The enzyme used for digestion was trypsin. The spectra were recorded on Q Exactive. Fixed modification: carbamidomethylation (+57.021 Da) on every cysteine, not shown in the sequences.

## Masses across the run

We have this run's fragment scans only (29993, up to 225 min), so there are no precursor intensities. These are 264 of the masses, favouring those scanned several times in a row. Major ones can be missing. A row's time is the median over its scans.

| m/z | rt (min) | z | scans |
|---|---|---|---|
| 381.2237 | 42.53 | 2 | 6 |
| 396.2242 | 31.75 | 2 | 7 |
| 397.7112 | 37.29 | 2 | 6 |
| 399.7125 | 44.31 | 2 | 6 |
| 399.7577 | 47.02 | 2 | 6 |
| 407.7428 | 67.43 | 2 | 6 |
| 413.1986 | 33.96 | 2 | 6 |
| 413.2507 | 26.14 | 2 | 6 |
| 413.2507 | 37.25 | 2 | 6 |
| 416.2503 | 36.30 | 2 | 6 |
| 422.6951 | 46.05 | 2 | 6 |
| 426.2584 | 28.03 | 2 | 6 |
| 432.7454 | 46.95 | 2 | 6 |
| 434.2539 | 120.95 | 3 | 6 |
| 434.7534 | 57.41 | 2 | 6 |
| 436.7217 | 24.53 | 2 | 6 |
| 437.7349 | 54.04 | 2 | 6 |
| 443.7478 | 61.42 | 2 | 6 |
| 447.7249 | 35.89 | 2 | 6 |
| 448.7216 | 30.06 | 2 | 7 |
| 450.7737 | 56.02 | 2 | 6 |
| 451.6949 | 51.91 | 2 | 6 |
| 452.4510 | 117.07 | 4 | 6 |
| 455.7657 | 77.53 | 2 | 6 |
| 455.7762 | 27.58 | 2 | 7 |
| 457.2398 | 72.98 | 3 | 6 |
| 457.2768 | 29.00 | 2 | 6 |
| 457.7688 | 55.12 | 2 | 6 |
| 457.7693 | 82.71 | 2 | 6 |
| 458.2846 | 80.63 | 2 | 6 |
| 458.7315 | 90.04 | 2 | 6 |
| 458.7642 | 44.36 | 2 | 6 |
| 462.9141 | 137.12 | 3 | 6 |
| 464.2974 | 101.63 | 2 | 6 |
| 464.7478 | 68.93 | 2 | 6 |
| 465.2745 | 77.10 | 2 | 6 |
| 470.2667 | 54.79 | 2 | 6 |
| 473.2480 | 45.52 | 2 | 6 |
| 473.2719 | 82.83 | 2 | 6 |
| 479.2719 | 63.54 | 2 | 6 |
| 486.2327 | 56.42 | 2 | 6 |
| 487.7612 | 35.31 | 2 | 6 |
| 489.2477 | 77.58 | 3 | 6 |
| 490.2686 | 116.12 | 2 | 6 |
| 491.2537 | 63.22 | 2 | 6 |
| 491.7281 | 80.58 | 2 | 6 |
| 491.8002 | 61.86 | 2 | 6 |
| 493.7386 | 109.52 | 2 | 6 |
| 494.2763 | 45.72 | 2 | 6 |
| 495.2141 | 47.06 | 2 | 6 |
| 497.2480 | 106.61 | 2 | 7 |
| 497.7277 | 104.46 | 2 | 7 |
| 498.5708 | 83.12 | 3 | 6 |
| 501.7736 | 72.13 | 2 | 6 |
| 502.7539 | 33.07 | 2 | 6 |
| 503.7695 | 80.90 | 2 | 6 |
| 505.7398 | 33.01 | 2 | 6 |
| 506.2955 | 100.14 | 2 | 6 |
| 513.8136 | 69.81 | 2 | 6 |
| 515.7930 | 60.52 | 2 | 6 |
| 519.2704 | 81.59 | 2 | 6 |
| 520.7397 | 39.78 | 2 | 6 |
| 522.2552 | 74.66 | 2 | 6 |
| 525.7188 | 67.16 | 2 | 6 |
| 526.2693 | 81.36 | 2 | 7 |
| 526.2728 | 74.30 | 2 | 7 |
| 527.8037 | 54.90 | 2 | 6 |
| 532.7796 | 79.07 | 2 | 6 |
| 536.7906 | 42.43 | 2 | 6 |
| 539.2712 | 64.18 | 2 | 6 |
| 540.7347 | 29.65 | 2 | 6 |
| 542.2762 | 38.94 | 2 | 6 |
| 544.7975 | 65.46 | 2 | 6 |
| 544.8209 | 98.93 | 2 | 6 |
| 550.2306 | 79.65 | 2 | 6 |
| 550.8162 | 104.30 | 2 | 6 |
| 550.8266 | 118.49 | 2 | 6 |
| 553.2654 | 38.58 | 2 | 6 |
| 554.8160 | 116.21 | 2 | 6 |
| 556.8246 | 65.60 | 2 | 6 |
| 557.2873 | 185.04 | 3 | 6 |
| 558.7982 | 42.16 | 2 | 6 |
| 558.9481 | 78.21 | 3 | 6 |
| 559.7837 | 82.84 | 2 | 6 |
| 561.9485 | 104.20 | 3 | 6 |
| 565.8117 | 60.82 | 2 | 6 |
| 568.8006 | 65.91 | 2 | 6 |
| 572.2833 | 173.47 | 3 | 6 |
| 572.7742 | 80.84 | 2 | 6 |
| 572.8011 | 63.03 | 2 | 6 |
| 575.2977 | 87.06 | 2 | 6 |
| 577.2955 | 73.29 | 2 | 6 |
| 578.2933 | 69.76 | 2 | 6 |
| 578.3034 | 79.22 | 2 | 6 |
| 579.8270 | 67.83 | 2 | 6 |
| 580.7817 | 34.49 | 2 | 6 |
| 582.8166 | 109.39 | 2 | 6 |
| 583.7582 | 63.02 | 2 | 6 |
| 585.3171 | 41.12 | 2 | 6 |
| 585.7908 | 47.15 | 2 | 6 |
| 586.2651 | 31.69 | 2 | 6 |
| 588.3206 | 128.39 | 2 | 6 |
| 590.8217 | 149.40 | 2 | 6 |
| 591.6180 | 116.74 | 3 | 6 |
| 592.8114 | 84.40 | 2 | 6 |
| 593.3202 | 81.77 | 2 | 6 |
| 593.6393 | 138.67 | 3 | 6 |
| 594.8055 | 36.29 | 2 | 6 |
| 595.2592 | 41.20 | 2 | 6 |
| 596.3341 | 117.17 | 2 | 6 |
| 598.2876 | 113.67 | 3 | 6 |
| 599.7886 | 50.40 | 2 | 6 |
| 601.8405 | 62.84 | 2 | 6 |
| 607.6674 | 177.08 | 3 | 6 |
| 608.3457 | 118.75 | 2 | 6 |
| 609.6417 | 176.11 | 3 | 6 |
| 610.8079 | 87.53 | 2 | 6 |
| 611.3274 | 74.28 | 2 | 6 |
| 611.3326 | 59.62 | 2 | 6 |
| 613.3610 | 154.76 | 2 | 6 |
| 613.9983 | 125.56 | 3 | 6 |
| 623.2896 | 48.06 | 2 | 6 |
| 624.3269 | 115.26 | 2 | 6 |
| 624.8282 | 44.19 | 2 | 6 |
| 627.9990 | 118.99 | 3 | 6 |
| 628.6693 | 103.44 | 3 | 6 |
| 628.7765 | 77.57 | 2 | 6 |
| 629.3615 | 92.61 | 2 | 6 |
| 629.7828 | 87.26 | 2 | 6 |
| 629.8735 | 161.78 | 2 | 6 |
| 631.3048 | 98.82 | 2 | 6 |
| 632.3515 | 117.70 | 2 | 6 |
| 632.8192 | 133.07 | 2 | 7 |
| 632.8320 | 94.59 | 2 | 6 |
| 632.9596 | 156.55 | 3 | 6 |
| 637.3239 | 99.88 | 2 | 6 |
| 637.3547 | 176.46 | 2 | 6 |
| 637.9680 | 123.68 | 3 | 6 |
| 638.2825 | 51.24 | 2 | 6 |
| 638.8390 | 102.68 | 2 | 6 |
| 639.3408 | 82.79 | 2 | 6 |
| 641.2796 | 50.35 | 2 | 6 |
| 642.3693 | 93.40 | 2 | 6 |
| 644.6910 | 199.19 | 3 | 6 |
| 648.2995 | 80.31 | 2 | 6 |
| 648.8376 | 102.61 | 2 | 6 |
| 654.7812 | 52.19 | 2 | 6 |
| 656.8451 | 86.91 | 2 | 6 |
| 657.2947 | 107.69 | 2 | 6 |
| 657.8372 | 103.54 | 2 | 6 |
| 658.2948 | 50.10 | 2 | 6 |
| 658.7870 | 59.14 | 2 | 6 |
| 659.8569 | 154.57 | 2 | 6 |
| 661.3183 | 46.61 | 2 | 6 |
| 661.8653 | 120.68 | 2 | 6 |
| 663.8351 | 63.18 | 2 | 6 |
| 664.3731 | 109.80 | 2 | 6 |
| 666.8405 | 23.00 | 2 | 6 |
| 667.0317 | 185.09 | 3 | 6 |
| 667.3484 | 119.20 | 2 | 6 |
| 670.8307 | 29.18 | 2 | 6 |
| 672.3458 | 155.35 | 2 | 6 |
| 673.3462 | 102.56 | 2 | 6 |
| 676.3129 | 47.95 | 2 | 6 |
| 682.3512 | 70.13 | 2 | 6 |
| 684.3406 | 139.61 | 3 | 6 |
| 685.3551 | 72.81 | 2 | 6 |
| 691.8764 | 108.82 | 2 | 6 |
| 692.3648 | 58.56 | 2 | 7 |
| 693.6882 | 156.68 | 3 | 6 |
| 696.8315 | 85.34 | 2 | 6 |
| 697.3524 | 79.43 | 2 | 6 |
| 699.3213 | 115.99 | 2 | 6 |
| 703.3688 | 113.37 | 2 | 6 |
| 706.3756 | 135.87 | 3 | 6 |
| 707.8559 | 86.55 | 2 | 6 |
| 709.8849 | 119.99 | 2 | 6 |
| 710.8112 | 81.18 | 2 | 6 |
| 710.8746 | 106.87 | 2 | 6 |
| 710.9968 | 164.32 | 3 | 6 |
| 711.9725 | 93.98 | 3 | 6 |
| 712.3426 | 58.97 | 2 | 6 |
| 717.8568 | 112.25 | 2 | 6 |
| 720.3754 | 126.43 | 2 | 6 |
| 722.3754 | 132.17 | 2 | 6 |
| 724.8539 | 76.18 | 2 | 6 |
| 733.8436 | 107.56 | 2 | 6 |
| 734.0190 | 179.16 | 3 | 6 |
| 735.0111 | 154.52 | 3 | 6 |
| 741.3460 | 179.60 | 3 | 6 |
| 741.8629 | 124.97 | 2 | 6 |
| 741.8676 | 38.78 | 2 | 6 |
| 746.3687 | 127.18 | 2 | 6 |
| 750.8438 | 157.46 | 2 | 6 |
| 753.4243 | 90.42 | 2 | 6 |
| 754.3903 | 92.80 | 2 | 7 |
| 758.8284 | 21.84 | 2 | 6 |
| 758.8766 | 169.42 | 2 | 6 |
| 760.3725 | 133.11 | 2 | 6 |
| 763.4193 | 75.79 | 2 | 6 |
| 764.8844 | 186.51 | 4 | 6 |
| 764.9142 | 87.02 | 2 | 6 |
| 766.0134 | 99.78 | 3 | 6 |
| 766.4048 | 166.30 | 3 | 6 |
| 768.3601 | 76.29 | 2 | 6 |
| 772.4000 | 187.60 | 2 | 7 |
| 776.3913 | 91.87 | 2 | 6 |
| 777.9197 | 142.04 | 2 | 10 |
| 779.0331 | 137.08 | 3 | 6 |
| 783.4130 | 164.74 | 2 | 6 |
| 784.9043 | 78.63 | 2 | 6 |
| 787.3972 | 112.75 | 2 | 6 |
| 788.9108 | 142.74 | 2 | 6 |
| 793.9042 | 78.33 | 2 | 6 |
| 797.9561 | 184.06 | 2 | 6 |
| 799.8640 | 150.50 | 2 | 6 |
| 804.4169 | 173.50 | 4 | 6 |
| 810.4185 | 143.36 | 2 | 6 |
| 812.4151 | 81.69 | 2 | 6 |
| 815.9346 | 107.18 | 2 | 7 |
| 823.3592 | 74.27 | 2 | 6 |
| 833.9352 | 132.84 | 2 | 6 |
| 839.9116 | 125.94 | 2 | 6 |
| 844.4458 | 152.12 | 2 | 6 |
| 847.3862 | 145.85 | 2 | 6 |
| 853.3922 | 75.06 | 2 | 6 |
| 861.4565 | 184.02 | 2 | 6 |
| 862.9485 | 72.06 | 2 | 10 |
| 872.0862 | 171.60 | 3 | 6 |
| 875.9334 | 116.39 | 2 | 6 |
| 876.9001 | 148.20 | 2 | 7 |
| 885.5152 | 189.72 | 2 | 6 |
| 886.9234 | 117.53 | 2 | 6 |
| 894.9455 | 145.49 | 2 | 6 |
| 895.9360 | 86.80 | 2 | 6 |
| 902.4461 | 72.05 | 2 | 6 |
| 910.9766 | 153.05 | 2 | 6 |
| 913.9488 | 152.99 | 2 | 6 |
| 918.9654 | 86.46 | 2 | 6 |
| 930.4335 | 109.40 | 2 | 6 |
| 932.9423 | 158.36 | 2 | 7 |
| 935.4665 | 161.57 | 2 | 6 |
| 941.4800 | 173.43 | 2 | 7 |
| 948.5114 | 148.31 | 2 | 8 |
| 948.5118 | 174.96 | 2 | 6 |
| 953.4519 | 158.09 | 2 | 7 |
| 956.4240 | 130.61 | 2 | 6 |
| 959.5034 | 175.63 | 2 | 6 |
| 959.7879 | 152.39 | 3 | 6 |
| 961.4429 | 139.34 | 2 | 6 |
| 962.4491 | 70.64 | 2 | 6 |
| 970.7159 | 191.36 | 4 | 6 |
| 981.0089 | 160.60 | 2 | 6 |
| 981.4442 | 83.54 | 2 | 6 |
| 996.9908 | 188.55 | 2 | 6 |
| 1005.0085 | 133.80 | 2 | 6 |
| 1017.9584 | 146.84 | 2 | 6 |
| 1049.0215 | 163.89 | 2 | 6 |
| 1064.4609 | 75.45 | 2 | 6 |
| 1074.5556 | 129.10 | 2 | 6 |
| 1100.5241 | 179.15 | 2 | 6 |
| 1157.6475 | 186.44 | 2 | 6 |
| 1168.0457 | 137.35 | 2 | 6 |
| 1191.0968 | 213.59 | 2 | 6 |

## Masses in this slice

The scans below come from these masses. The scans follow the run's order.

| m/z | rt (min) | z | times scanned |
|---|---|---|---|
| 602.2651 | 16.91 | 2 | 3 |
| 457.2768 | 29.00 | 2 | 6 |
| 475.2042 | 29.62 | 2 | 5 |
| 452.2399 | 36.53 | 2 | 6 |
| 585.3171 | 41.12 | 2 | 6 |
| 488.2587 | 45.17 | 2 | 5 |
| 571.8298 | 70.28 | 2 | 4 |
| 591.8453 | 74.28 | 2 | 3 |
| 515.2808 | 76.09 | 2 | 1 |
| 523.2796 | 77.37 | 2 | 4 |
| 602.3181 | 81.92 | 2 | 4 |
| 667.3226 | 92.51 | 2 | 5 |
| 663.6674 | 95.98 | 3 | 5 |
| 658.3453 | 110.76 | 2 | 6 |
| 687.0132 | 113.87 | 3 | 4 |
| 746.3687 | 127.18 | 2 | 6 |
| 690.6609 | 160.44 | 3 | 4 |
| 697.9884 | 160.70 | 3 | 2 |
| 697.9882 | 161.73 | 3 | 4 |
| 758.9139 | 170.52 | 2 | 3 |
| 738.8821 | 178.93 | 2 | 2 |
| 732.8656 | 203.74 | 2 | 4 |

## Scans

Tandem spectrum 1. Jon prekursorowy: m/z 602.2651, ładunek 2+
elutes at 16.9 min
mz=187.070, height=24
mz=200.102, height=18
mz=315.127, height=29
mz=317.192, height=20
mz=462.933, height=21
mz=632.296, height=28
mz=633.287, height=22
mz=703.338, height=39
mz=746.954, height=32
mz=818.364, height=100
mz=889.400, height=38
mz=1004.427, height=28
Peak identities: y(3)+ +AAR = 317.19, y(6)+ +EAD = 632.30, y(7)+ +A = 703.34, y(8)+ +D = 818.36, y(9)+ +A = 889.40, y(10)+ +D = 1004.43, b(3)+ +AGA = 200.10, b(4)+ +D = 315.13, int. AD = 187.07
Candidates:
#1 AGADADAEADAAR (prob. 99%)

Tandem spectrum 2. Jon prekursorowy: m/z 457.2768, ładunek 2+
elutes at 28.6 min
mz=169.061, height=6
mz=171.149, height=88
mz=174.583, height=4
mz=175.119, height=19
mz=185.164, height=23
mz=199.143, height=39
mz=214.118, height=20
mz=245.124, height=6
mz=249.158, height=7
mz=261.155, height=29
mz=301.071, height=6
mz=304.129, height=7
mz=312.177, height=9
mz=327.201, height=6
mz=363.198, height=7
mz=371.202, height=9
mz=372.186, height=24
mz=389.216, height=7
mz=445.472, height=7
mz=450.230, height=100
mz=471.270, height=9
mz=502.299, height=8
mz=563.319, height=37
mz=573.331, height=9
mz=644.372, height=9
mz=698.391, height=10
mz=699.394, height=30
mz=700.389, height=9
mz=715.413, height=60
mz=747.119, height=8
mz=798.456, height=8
Peak identities: y(2)+ +NK = 261.16, y(3)+ +Q = 389.22, y(4)+ +L = 502.30, y(5)+ +A = 573.33, y(6)+ +A = 644.37, y(7)+ +A = 715.41, b(2)+ +VV = 199.14, y(3)-H2O+ = 371.20, y(3)-NH3+ = 372.19, y(7)-NH3+ = 698.39, a(2)+ = 171.15, int. AAA = 214.12, int. AAAL = 327.20
Candidates:
#1 VVAAALQNK (prob. 99%)

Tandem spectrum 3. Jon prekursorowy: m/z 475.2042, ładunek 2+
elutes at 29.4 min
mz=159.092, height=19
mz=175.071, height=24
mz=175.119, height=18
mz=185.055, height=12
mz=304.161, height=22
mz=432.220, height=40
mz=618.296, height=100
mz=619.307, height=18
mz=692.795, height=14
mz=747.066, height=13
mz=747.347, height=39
Peak identities: y(1)+ +R = 175.12, y(2)+ +E = 304.16, y(3)+ +Q = 432.22, y(4)+ +W = 618.30, y(5)+ +E = 747.35, b(2)-H2O+ = 185.06, a(2)+ = 175.07, immonium W = 159.09
Candidates:
#1 DSEWQER (prob. 99%)

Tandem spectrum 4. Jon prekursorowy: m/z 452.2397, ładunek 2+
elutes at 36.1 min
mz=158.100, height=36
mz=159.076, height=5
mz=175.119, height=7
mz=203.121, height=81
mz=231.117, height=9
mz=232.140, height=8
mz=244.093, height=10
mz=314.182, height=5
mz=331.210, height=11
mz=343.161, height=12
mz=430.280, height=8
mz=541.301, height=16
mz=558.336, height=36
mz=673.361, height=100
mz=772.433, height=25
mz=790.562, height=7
Peak identities: y(1)+ +R = 175.12, y(2)+ +G = 232.14, y(3)+ +V = 331.21, y(4)+ +V = 430.28, y(5)+ +Q = 558.34, y(6)+ +D = 673.36, y(7)+ +V = 772.43, b(2)+ +MV = 231.12, y(3)-NH3+ = 314.18, a(2)+ = 203.12, int. DQ = 244.09, int. VDQ = 343.16
Candidates:
#1 MVDQVVGR (prob. 99%)

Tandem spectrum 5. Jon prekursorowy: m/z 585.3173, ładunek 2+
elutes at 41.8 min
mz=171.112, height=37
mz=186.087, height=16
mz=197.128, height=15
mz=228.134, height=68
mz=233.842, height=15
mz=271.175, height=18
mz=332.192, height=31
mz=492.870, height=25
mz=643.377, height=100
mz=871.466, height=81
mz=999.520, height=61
Peak identities: y(3)+ +GQK = 332.19, y(6)+ +PTI = 643.38, y(9)+ +GGN = 871.47, y(11)+ +GA = 999.52, b(2)+ +GL = 171.11, b(3)+ +G = 228.13, int. GQ = 186.09
Candidates:
#1 GLGAGGNPTIGQK (prob. 90%)

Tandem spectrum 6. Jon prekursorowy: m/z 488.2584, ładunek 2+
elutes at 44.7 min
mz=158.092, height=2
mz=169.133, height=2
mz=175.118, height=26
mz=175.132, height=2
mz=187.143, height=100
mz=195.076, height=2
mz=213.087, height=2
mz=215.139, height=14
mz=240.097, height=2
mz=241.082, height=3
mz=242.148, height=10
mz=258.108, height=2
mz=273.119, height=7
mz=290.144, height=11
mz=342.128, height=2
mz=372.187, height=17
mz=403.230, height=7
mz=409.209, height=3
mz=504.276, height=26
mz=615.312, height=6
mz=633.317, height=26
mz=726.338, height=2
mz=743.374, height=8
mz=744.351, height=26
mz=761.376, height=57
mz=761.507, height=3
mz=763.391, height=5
Peak identities: y(1)+ +R = 175.12, y(2)+ +D = 290.14, y(3)+ +I = 403.23, y(4)+ +T = 504.28, y(5)+ +E = 633.32, y(6)+ +Q = 761.38, b(2)+ +TL = 215.14, y(1)-NH3+ = 158.09, y(2)-NH3+ = 273.12, y(5)-H2O+ = 615.31, y(6)-NH3+ = 744.35, y(6)-H2O++ = 372.19, a(2)+ = 187.14, int. QE-H2O = 240.10, int. LQ = 242.15, int. QE = 258.11
Candidates:
#1 TLQETIDR (prob. 99%)

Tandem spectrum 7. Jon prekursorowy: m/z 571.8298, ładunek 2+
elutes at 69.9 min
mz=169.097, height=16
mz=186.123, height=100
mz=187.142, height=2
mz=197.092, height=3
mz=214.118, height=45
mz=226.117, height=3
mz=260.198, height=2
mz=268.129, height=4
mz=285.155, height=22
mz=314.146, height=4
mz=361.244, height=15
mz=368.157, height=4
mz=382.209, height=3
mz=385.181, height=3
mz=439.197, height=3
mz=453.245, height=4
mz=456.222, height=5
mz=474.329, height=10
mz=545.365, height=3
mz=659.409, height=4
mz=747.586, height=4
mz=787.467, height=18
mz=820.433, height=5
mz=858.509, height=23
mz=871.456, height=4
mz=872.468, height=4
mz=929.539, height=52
Peak identities: y(2)+ +LK = 260.20, y(3)+ +T = 361.24, y(4)+ +I = 474.33, y(5)+ +A = 545.37, y(6)+ +N = 659.41, y(8)+ +GA = 787.47, y(9)+ +A = 858.51, y(10)+ +A = 929.54, b(2)+ +NV = 214.12, b(3)+ +A = 285.16, b(2)-NH3+ = 197.09, b(3)-NH3+ = 268.13, a(2)+ = 186.12, int. AGAN = 314.15
Candidates:
#1 NVAAGANAITLK (prob. 99%)

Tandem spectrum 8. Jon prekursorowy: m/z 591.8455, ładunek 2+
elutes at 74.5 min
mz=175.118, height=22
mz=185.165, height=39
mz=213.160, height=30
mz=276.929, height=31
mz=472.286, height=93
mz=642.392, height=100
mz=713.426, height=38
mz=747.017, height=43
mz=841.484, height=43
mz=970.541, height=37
Peak identities: y(1)+ +R = 175.12, y(4)+ +PVT = 472.29, y(6)+ +GL = 642.39, y(7)+ +A = 713.43, y(8)+ +Q = 841.48, b(2)+ +VL = 213.16, a(2)+ = 185.17
Candidates:
#1 VLEQAGLPVTR (prob. 99%)

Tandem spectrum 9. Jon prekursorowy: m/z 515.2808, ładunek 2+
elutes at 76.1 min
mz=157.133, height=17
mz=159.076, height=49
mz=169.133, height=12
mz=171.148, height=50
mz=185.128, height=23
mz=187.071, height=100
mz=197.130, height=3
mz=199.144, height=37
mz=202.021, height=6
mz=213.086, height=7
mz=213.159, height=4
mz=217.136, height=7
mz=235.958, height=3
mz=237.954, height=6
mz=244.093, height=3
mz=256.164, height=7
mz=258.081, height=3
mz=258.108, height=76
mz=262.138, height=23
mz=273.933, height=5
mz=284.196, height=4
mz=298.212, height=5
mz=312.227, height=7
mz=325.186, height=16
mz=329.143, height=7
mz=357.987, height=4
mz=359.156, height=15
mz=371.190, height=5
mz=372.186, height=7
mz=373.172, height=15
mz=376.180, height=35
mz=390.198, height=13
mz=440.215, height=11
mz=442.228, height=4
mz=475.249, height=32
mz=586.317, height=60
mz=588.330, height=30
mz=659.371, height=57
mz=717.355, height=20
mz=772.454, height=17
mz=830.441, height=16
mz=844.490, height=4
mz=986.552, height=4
Peak identities: none made
Candidates: no reliable match

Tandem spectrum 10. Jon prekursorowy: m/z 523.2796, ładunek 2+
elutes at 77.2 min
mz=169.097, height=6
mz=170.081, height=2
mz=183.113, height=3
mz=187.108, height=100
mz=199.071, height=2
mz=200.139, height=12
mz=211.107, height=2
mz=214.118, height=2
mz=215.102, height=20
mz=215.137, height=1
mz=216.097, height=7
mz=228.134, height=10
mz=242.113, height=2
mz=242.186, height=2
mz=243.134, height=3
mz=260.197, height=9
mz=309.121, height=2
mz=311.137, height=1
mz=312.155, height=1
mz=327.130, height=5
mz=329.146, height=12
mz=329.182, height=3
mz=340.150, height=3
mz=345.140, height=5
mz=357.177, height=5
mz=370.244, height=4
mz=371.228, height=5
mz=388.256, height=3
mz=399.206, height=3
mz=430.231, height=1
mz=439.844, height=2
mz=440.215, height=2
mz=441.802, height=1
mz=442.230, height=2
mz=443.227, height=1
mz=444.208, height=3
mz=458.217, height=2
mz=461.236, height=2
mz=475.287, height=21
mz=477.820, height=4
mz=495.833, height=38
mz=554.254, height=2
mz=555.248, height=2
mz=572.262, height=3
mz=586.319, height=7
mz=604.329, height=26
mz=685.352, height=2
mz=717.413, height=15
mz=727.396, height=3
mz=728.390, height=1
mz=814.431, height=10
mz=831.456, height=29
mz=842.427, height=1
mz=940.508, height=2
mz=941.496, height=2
Peak identities: y(2)+ +LK = 260.20, y(3)+ +Q = 388.26, y(4)+ +S = 475.29, y(5)+ +E = 604.33, y(6)+ +L = 717.41, y(7)+ +N = 831.46, b(2)+ +DV = 215.10, b(3)+ +N = 329.15, b(4)+ +L = 442.23, y(2)-H2O+ = 242.19, y(3)-H2O+ = 370.24, y(3)-NH3+ = 371.23, y(5)-H2O+ = 586.32, y(7)-NH3+ = 814.43, b(3)-H2O+ = 311.14, a(2)+ = 187.11, int. NL-CO = 200.14, int. VN = 214.12, int. LE-CO = 215.14, int. SQ = 216.10, int. NL = 228.13, int. LE = 243.13, int. ESQ-H2O = 327.13, int. SQL = 329.18, int. ESQ = 345.14, int. NLE = 357.18, int. NLES = 444.21
Candidates:
#1 DVNLESQLK (prob. 99%)

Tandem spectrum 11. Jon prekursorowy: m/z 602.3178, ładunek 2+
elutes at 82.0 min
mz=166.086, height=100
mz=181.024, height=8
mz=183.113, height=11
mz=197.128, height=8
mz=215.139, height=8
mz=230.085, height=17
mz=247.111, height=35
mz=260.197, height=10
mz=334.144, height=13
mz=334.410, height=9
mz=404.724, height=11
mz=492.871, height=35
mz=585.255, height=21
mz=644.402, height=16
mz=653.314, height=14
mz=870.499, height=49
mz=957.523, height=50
Peak identities: y(2)+ +LK = 260.20, y(6)+ = 644.40, y(8)+ +PE = 870.50, y(9)+ +S = 957.52, b(2)+ +VM[Oxidation] = 247.11, b(3)+ +S = 334.14, b(2)-CH4SO+ = 183.11
Candidates:
#1 VM[Oxidation]SPEAEAILK (prob. 90%)

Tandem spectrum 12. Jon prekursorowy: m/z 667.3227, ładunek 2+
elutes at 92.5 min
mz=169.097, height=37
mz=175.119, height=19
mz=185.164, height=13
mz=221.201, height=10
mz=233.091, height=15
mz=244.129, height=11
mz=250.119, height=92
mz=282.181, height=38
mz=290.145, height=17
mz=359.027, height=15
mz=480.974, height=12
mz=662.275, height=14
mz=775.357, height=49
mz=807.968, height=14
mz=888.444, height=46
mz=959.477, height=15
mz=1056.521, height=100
Peak identities: y(1)+ +R = 175.12, y(2)+ +D = 290.15, y(5)+ +QED = 662.28, y(6)+ +L = 775.36, y(7)+ +L = 888.44, y(8)+ +A = 959.48, y(9)+ +P = 1056.52, a(2)+ = 250.12, int. PA = 169.10, int. PAL = 282.18
Candidates:
#1 NYPALLQEDDR (prob. 99%)

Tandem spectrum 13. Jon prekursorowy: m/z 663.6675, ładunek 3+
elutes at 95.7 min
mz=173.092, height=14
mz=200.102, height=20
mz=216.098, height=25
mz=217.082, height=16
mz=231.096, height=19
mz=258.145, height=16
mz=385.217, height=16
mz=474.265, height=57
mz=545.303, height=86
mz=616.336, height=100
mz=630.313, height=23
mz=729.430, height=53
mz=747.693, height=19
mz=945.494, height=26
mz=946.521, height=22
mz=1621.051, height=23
Peak identities: y(4)+ = 474.27, y(5)+ +A = 545.30, y(6)+ +A = 616.34, y(7)+ +L = 729.43, y(9)+ +SE = 945.49, b(2)+ +TA = 173.09, b(6)+ = 630.31, y(2)-NH3+ = 258.15, y(3)-H2O+ = 385.22, int. QA = 200.10, int. SQ = 216.10, int. SE = 217.08, int. TE = 231.10
Candidates:
#1 TATENLSQAQSELAAAQQK (prob. 90%)

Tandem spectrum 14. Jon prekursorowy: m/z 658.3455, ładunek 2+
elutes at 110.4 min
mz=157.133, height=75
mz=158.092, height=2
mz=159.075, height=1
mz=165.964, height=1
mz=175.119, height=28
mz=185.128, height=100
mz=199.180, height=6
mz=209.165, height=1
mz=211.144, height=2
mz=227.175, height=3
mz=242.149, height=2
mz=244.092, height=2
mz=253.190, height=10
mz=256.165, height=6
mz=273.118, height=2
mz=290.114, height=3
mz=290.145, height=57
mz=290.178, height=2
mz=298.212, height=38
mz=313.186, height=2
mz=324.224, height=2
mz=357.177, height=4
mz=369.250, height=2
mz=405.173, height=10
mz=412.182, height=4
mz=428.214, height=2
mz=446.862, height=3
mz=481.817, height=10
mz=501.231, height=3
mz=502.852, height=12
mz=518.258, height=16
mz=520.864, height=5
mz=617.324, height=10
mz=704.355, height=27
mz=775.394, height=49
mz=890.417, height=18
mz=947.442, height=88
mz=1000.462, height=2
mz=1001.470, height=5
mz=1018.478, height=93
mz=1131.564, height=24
Peak identities: y(1)+ +R = 175.12, y(2)+ +D = 290.15, y(3)+ +D = 405.17, y(4)+ +L = 518.26, y(5)+ +V = 617.32, y(6)+ +S = 704.36, y(7)+ +A = 775.39, y(8)+ +D = 890.42, y(9)+ +G = 947.44, y(10)+ +A = 1018.48, y(11)+ +L = 1131.56, b(2)+ +AL = 185.13, b(3)+ +L = 298.21, b(4)+ +A = 369.25, y(1)-NH3+ = 158.09, y(2)-NH3+ = 273.12, y(4)-NH3+ = 501.23, y(10)-H2O+ = 1000.46, a(2)+ = 157.13, int. AS = 159.08, int. LL-CO = 199.18, int. LL = 227.18, int. LAG = 242.15, int. AGD = 244.09, int. LAGD = 357.18
Candidates:
#1 ALLAGDASVLDDR (prob. 99%)

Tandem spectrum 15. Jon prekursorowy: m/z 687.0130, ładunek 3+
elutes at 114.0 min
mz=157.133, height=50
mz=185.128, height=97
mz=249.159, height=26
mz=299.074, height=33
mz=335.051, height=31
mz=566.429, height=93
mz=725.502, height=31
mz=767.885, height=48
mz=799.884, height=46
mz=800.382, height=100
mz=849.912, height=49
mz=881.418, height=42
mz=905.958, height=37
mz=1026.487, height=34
Peak identities: y(14)++ = 799.88, y(15)++ +Y = 881.42, b(2)+ +AL = 185.13, y(14)-CH4SO++ = 767.89, a(2)+ = 157.13
Candidates:
#1 ALLYSDITR[Methyl]PGGNM[Oxidation]YTTR (prob. 20%)
#2 ALLYSD[Methyl]ITRPGGNM[Oxidation]YTTR (prob. 15%)
These differ only in where the modification sits.

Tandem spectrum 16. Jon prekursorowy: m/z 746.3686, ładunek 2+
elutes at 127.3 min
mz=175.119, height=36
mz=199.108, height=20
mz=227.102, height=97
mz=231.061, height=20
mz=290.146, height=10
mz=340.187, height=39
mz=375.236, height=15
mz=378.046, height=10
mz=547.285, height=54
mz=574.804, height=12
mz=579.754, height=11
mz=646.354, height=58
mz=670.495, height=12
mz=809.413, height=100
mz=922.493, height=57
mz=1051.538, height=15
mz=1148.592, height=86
Peak identities: y(1)+ +R = 175.12, y(3)+ +TV = 375.24, y(5)+ +GD = 547.29, y(6)+ +V = 646.35, y(7)+ +Y = 809.41, y(8)+ +I = 922.49, y(9)+ +E = 1051.54, y(10)+ +P = 1148.59, y(10)++ = 574.80, b(2)+ +DD = 231.06, int. PE-CO = 199.11, int. PE = 227.10, int. LPE = 340.19
Candidates:
#1 DDLPEIYVGDTVR (prob. 99%)

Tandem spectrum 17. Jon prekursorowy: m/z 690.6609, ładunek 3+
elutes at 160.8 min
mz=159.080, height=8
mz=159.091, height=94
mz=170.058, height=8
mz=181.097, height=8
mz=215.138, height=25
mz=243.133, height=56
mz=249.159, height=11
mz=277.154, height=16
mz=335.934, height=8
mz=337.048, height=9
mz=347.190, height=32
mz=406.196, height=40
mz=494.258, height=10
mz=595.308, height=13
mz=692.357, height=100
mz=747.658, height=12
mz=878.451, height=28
Peak identities: y(3)+ +AEK = 347.19, y(4)+ +F = 494.26, y(5)+ +T = 595.31, y(6)+ +P = 692.36, y(7)+ +W = 878.45, b(2)+ +IE = 243.13, b(3)+ +Y = 406.20, a(2)+ = 215.14, int. YI-CO = 249.16, int. YI = 277.15, immonium W = 159.09
Candidates:
#1 IEYIVEDGASDWPTFAEK (prob. 90%)

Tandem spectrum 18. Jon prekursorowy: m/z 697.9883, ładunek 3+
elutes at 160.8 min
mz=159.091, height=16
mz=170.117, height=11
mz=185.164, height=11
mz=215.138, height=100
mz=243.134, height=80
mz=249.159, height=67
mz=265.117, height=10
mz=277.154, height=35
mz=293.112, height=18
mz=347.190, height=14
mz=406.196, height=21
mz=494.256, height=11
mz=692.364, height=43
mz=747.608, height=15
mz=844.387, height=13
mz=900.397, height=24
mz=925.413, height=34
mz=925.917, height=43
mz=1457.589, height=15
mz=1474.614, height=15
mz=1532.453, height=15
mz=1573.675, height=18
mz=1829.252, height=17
Peak identities: y(3)+ +AEK = 347.19, y(4)+ +F = 494.26, y(6)+ +PT = 692.36, y(13)+ = 1474.61, y(14)+ +V = 1573.68, y(16)++ +YI = 925.41, b(2)+ +IE = 243.13, b(3)+ +Y = 406.20, y(13)-NH3+ = 1457.59, a(2)+ = 215.14, int. YI-CO = 249.16, int. EY-CO = 265.12, int. YI = 277.15, int. EY = 293.11, immonium W = 159.09, y(16)++ M+1 = 925.92
Candidates:
#1 IEYIVEDGASDWPTFAEK with a sodium ion in place of a proton (+21.982 Da); the site is not settled (prob. 40%)

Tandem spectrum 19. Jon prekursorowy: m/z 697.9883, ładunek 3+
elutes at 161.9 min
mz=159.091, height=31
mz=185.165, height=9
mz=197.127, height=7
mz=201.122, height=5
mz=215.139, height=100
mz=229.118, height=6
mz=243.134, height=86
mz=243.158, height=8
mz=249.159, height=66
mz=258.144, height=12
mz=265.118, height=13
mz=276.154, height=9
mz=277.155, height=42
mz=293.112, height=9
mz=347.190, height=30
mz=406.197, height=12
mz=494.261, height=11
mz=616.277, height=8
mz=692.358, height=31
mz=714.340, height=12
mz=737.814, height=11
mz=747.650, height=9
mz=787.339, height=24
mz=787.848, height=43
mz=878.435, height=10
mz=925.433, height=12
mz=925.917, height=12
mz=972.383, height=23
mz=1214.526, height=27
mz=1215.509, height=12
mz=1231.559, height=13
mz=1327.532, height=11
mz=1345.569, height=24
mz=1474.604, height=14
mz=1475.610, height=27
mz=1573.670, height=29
Compared with scan 17, this peptide measures about 21.98 Da heavier. Recurring here: scan 17's b(2)+, b(3)+, y(3)+, y(4)+, y(6)+ and y(7)+.
Peak identities: y(2)+ +EK = 276.15, y(3)+ +A = 347.19, y(4)+ +F = 494.26, y(6)+ +PT = 692.36, y(7)+ +W = 878.44, y(12)+ = 1345.57, y(13)+ +E = 1474.60, y(13)++ = 737.81, y(14)+ +V = 1573.67, y(14)++ = 787.34, b(2)+ +IE = 243.13, b(3)+ +Y = 406.20, b(11)+ = 1214.53, y(2)-H2O+ = 258.14, y(12)-H2O+ = 1327.53, a(2)+ = 215.14, int. VE-CO = 201.12, int. VE = 229.12, int. YI-CO = 249.16, int. EY-CO = 265.12, int. YI = 277.16, int. EY = 293.11, immonium W = 159.09, y(14)++ M+1 = 787.85
Candidates:
#1 IEYIVEDGASDWPTFAEK with a sodium ion in place of a proton (+21.982 Da); the site is not settled (prob. 90%)

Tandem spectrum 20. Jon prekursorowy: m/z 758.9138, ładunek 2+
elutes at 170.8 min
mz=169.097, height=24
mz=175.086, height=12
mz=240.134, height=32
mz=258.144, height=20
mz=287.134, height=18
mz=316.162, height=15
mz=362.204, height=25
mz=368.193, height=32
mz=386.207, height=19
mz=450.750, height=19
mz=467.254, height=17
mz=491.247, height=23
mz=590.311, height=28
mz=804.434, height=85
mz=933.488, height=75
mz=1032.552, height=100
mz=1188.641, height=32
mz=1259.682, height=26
Peak identities: y(4)+ = 362.20, y(5)+ +E = 491.25, y(6)+ +V = 590.31, y(8)+ +TL = 804.43, y(9)+ +E = 933.49, y(9)++ = 467.25, y(10)+ +V = 1032.55, y(12)+ +GV = 1188.64, y(13)+ +A = 1259.68, b(3)+ +VSA = 258.14, b(5)+ +AG = 386.21, b(2)-H2O+ = 169.10, b(3)-H2O+ = 240.13, b(5)-H2O+ = 368.19, int. SAAG = 287.13
Candidates:
#1 VSAAGVVETLVESGAK (prob. 99%)

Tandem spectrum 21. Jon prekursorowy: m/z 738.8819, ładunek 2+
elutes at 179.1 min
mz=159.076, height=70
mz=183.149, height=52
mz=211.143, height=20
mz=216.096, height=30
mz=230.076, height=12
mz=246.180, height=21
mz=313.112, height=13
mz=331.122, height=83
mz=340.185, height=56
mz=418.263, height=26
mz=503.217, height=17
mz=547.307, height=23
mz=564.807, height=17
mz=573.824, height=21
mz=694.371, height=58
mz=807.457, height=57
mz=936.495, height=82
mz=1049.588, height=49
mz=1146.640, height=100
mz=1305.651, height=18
Peak identities: y(2)+ +VK = 246.18, y(4)+ +TA = 418.26, y(5)+ +E = 547.31, y(6)+ +F = 694.37, y(7)+ +L = 807.46, y(8)+ +E = 936.50, y(9)+ +L = 1049.59, y(10)+ +P = 1146.64, y(10)++ = 573.82, b(2)+ +TG = 159.08, b(3)+ +G = 216.10, b(4)+ +D = 331.12, y(10)-H2O++ = 564.81, b(4)-H2O+ = 313.11, int. PL-CO = 183.15, int. PL = 211.14, int. GGD = 230.08, int. PLE = 340.19
Candidates:
#1 TGGDPLELFETAVK (prob. 60%)
#2 TGGDPIELFETAVK (prob. 40%)
Leucine and isoleucine cannot be told apart here.

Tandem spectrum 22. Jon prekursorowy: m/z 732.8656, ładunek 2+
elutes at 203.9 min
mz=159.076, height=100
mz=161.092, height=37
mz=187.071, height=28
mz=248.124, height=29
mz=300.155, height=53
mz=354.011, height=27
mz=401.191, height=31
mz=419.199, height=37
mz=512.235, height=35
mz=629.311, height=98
Peak identities: y(2)+ +AA = 161.09, y(3)+ +S = 248.12, b(2)+ +DA = 187.07, b(3)+ +I = 300.16, b(6)+ +TEV = 629.31, b(5)-H2O+ = 512.24, a(2)+ = 159.08, int. VSTM = 419.20
Candidates:
#1 DAITEVVSTMVASAA (prob. 90%)

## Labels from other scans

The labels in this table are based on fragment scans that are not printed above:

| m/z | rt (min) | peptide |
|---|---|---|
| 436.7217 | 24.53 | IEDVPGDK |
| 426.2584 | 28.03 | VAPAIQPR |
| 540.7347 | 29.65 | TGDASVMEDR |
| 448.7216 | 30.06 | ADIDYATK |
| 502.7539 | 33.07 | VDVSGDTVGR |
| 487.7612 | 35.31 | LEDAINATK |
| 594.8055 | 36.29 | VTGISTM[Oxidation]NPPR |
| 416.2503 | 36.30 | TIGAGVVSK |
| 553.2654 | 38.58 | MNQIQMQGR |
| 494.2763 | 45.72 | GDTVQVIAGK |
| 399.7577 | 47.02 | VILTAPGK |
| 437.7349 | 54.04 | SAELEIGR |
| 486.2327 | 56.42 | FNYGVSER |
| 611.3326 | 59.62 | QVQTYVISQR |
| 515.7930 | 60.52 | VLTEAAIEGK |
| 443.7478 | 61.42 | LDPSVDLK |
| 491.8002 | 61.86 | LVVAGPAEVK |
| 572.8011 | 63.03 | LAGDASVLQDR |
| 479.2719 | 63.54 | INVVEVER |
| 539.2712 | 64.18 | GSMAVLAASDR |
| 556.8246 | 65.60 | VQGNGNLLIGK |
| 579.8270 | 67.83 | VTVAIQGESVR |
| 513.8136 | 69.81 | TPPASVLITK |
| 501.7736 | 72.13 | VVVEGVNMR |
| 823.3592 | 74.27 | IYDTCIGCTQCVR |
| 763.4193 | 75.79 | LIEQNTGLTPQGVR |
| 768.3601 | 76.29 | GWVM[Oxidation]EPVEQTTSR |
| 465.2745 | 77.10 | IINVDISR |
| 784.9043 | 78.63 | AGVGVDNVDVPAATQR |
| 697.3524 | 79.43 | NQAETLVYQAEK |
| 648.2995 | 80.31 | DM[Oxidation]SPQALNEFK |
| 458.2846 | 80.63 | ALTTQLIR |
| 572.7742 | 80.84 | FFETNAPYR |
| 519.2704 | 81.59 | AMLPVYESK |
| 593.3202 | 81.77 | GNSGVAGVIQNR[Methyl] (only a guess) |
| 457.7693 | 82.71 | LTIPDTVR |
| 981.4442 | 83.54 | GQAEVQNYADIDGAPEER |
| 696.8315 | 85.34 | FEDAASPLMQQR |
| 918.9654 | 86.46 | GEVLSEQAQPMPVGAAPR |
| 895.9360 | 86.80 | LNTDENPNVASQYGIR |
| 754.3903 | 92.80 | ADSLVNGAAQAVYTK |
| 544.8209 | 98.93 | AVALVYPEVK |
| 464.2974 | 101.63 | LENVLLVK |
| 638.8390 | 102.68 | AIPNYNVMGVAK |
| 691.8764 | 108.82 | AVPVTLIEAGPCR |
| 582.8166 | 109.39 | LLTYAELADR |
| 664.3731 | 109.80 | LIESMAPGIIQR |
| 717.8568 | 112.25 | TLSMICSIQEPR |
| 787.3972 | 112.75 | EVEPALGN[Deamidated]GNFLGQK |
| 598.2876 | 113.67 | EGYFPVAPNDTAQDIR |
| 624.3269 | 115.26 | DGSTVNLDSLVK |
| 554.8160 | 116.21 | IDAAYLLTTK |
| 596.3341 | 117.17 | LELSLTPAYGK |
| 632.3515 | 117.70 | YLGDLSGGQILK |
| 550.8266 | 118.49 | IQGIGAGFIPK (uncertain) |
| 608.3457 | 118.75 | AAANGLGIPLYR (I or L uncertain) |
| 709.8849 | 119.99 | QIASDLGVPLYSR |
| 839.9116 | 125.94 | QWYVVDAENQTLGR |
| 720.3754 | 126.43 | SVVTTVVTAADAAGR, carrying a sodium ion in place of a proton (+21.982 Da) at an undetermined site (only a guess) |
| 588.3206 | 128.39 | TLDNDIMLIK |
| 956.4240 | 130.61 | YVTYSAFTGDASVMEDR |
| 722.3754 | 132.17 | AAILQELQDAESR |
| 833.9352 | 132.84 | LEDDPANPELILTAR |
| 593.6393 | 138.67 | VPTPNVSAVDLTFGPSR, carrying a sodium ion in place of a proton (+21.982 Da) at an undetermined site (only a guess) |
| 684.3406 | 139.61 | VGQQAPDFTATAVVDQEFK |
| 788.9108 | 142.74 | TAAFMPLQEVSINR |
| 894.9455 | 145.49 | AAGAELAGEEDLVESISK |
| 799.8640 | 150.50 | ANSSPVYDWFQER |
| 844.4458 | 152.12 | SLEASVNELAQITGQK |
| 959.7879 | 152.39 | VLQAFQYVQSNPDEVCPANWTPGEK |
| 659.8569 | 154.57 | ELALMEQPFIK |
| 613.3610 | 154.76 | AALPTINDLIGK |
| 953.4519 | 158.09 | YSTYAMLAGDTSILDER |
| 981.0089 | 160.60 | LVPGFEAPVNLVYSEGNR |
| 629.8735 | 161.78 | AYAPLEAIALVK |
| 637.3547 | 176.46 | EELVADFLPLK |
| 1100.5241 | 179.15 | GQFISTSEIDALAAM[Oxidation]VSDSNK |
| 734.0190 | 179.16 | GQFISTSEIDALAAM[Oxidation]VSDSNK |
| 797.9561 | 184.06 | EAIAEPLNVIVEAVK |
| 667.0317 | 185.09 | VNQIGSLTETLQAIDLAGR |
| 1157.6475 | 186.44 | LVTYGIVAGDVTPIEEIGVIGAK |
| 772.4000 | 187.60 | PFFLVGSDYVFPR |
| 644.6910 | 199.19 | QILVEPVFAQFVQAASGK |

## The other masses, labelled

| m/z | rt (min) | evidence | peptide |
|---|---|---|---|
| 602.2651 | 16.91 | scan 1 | AGADADAEADAAR |
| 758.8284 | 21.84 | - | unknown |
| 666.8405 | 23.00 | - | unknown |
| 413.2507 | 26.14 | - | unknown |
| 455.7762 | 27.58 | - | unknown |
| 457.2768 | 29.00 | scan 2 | VVAAALQNK |
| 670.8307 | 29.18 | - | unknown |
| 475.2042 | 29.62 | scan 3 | DSEWQER |
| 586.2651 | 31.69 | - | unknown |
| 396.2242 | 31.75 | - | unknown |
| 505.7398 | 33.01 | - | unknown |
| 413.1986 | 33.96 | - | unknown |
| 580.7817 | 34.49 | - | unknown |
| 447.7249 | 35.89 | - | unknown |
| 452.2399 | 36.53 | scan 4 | MVDQVVGR |
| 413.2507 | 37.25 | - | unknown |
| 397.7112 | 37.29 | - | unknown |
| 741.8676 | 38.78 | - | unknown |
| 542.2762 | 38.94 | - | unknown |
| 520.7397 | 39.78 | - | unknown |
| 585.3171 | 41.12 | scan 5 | GLGAGGNPTIGQK |
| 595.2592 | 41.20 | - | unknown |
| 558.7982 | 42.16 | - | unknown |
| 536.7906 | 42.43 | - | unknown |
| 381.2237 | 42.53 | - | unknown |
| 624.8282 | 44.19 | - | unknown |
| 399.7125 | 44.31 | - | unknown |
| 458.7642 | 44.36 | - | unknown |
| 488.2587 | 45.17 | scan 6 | TLQETIDR |
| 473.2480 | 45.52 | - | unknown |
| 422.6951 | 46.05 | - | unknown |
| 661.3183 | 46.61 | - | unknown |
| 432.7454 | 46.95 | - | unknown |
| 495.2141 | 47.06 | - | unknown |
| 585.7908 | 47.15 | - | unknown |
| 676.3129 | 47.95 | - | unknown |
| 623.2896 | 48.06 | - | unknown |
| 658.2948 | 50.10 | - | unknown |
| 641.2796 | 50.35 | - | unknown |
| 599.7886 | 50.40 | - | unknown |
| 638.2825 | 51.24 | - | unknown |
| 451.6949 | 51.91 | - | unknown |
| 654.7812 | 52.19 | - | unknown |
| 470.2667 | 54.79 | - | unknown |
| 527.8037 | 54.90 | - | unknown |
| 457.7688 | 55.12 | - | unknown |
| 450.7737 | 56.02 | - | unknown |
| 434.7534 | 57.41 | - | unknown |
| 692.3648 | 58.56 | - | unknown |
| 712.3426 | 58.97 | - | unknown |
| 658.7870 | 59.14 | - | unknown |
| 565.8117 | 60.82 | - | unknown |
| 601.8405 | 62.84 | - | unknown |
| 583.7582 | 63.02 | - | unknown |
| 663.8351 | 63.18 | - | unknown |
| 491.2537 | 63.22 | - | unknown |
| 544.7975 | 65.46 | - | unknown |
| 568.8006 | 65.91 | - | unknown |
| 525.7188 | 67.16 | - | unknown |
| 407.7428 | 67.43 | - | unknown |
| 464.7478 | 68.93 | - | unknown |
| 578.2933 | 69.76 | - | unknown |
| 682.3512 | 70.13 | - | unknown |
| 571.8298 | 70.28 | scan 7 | NVAAGANAITLK |
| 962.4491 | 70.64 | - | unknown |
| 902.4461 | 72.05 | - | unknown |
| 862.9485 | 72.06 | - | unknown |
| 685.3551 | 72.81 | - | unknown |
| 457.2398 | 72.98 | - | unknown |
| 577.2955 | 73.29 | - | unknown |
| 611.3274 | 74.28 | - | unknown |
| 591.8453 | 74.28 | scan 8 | VLEQAGLPVTR |
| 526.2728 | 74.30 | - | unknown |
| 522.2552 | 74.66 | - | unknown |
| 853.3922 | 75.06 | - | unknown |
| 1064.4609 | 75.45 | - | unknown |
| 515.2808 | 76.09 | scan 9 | unknown |
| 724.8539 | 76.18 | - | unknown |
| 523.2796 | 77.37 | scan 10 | DVNLESQLK |
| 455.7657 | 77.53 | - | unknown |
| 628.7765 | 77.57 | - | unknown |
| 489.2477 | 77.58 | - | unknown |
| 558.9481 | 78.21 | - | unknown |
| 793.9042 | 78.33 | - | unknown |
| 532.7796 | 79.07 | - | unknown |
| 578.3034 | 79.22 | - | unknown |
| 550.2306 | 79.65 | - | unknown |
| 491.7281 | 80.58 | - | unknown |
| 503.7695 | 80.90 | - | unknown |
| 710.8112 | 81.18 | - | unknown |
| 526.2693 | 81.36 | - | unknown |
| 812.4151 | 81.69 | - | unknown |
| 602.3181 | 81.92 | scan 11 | VM[Oxidation]SPEAEAILK |
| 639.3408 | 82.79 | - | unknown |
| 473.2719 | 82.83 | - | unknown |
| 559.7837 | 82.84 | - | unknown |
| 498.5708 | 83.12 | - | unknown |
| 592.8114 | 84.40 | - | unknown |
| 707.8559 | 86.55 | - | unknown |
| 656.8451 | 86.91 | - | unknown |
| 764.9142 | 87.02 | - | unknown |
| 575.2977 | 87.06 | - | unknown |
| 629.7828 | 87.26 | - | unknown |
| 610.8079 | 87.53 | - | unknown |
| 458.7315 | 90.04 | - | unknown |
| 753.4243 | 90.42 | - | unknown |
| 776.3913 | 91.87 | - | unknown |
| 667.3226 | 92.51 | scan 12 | NYPALLQEDDR |
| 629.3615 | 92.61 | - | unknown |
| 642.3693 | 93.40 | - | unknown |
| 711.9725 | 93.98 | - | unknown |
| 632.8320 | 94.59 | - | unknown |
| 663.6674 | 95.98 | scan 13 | TATENLSQAQSELAAAQQK |
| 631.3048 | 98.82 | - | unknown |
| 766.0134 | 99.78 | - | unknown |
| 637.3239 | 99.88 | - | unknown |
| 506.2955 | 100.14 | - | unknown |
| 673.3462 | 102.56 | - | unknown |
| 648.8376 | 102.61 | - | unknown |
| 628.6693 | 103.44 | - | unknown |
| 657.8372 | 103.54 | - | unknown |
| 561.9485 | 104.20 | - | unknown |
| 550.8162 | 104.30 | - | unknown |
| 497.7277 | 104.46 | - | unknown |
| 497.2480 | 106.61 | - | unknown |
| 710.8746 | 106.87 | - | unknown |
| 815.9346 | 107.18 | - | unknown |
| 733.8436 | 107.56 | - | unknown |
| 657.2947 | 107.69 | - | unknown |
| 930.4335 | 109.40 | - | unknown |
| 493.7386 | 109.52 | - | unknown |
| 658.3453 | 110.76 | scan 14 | ALLAGDASVLDDR |
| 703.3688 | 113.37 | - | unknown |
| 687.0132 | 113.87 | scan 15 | ALLYSDITR[Methyl]PGGNM[Oxidation]YTTR (only a guess) |
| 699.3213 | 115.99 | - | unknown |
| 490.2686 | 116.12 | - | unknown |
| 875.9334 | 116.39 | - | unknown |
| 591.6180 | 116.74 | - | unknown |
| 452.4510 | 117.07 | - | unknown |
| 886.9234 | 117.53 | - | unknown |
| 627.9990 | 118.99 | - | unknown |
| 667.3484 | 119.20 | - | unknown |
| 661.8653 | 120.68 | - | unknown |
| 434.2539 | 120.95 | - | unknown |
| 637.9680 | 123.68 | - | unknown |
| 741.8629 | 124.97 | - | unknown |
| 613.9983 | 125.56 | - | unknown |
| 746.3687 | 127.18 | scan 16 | DDLPEIYVGDTVR |
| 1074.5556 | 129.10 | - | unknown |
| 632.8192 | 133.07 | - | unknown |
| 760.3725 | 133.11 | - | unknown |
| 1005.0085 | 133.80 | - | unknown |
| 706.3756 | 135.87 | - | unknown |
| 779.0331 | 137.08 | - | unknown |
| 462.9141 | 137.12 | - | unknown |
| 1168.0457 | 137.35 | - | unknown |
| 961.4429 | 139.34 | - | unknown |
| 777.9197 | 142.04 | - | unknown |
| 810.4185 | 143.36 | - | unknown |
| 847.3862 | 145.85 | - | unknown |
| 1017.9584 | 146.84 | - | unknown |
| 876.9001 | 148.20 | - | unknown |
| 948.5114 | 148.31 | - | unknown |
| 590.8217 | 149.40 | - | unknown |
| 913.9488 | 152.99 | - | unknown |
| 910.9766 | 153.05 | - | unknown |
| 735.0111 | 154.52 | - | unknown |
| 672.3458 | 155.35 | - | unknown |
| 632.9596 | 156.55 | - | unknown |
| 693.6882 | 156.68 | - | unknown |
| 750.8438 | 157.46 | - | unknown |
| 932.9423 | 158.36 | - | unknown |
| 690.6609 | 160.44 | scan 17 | IEYIVEDGASDWPTFAEK |
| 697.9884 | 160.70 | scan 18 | IEYIVEDGASDWPTFAEK, carrying a sodium ion in place of a proton (+21.982 Da) at an undetermined site (only a guess) |
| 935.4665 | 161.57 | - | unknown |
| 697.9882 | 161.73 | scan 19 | IEYIVEDGASDWPTFAEK and a sodium ion in place of a proton (+21.982 Da), position not fixed by the fragments |
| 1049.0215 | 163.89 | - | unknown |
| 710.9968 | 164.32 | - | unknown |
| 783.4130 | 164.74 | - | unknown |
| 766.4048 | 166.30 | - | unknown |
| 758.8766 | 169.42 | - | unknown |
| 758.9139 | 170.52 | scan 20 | VSAAGVVETLVESGAK |
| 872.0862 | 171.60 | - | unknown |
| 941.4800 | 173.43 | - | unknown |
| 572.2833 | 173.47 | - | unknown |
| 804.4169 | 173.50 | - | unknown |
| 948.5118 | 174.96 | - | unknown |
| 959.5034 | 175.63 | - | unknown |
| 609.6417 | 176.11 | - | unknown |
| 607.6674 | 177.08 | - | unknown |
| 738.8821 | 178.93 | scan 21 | TGGDPLELFETAVK (I or L uncertain) |
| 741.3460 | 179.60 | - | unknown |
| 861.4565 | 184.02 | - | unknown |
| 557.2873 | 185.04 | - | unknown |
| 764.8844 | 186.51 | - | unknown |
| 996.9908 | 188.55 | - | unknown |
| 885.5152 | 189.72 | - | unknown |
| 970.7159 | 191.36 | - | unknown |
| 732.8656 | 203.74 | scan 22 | DAITEVVSTMVASAA |
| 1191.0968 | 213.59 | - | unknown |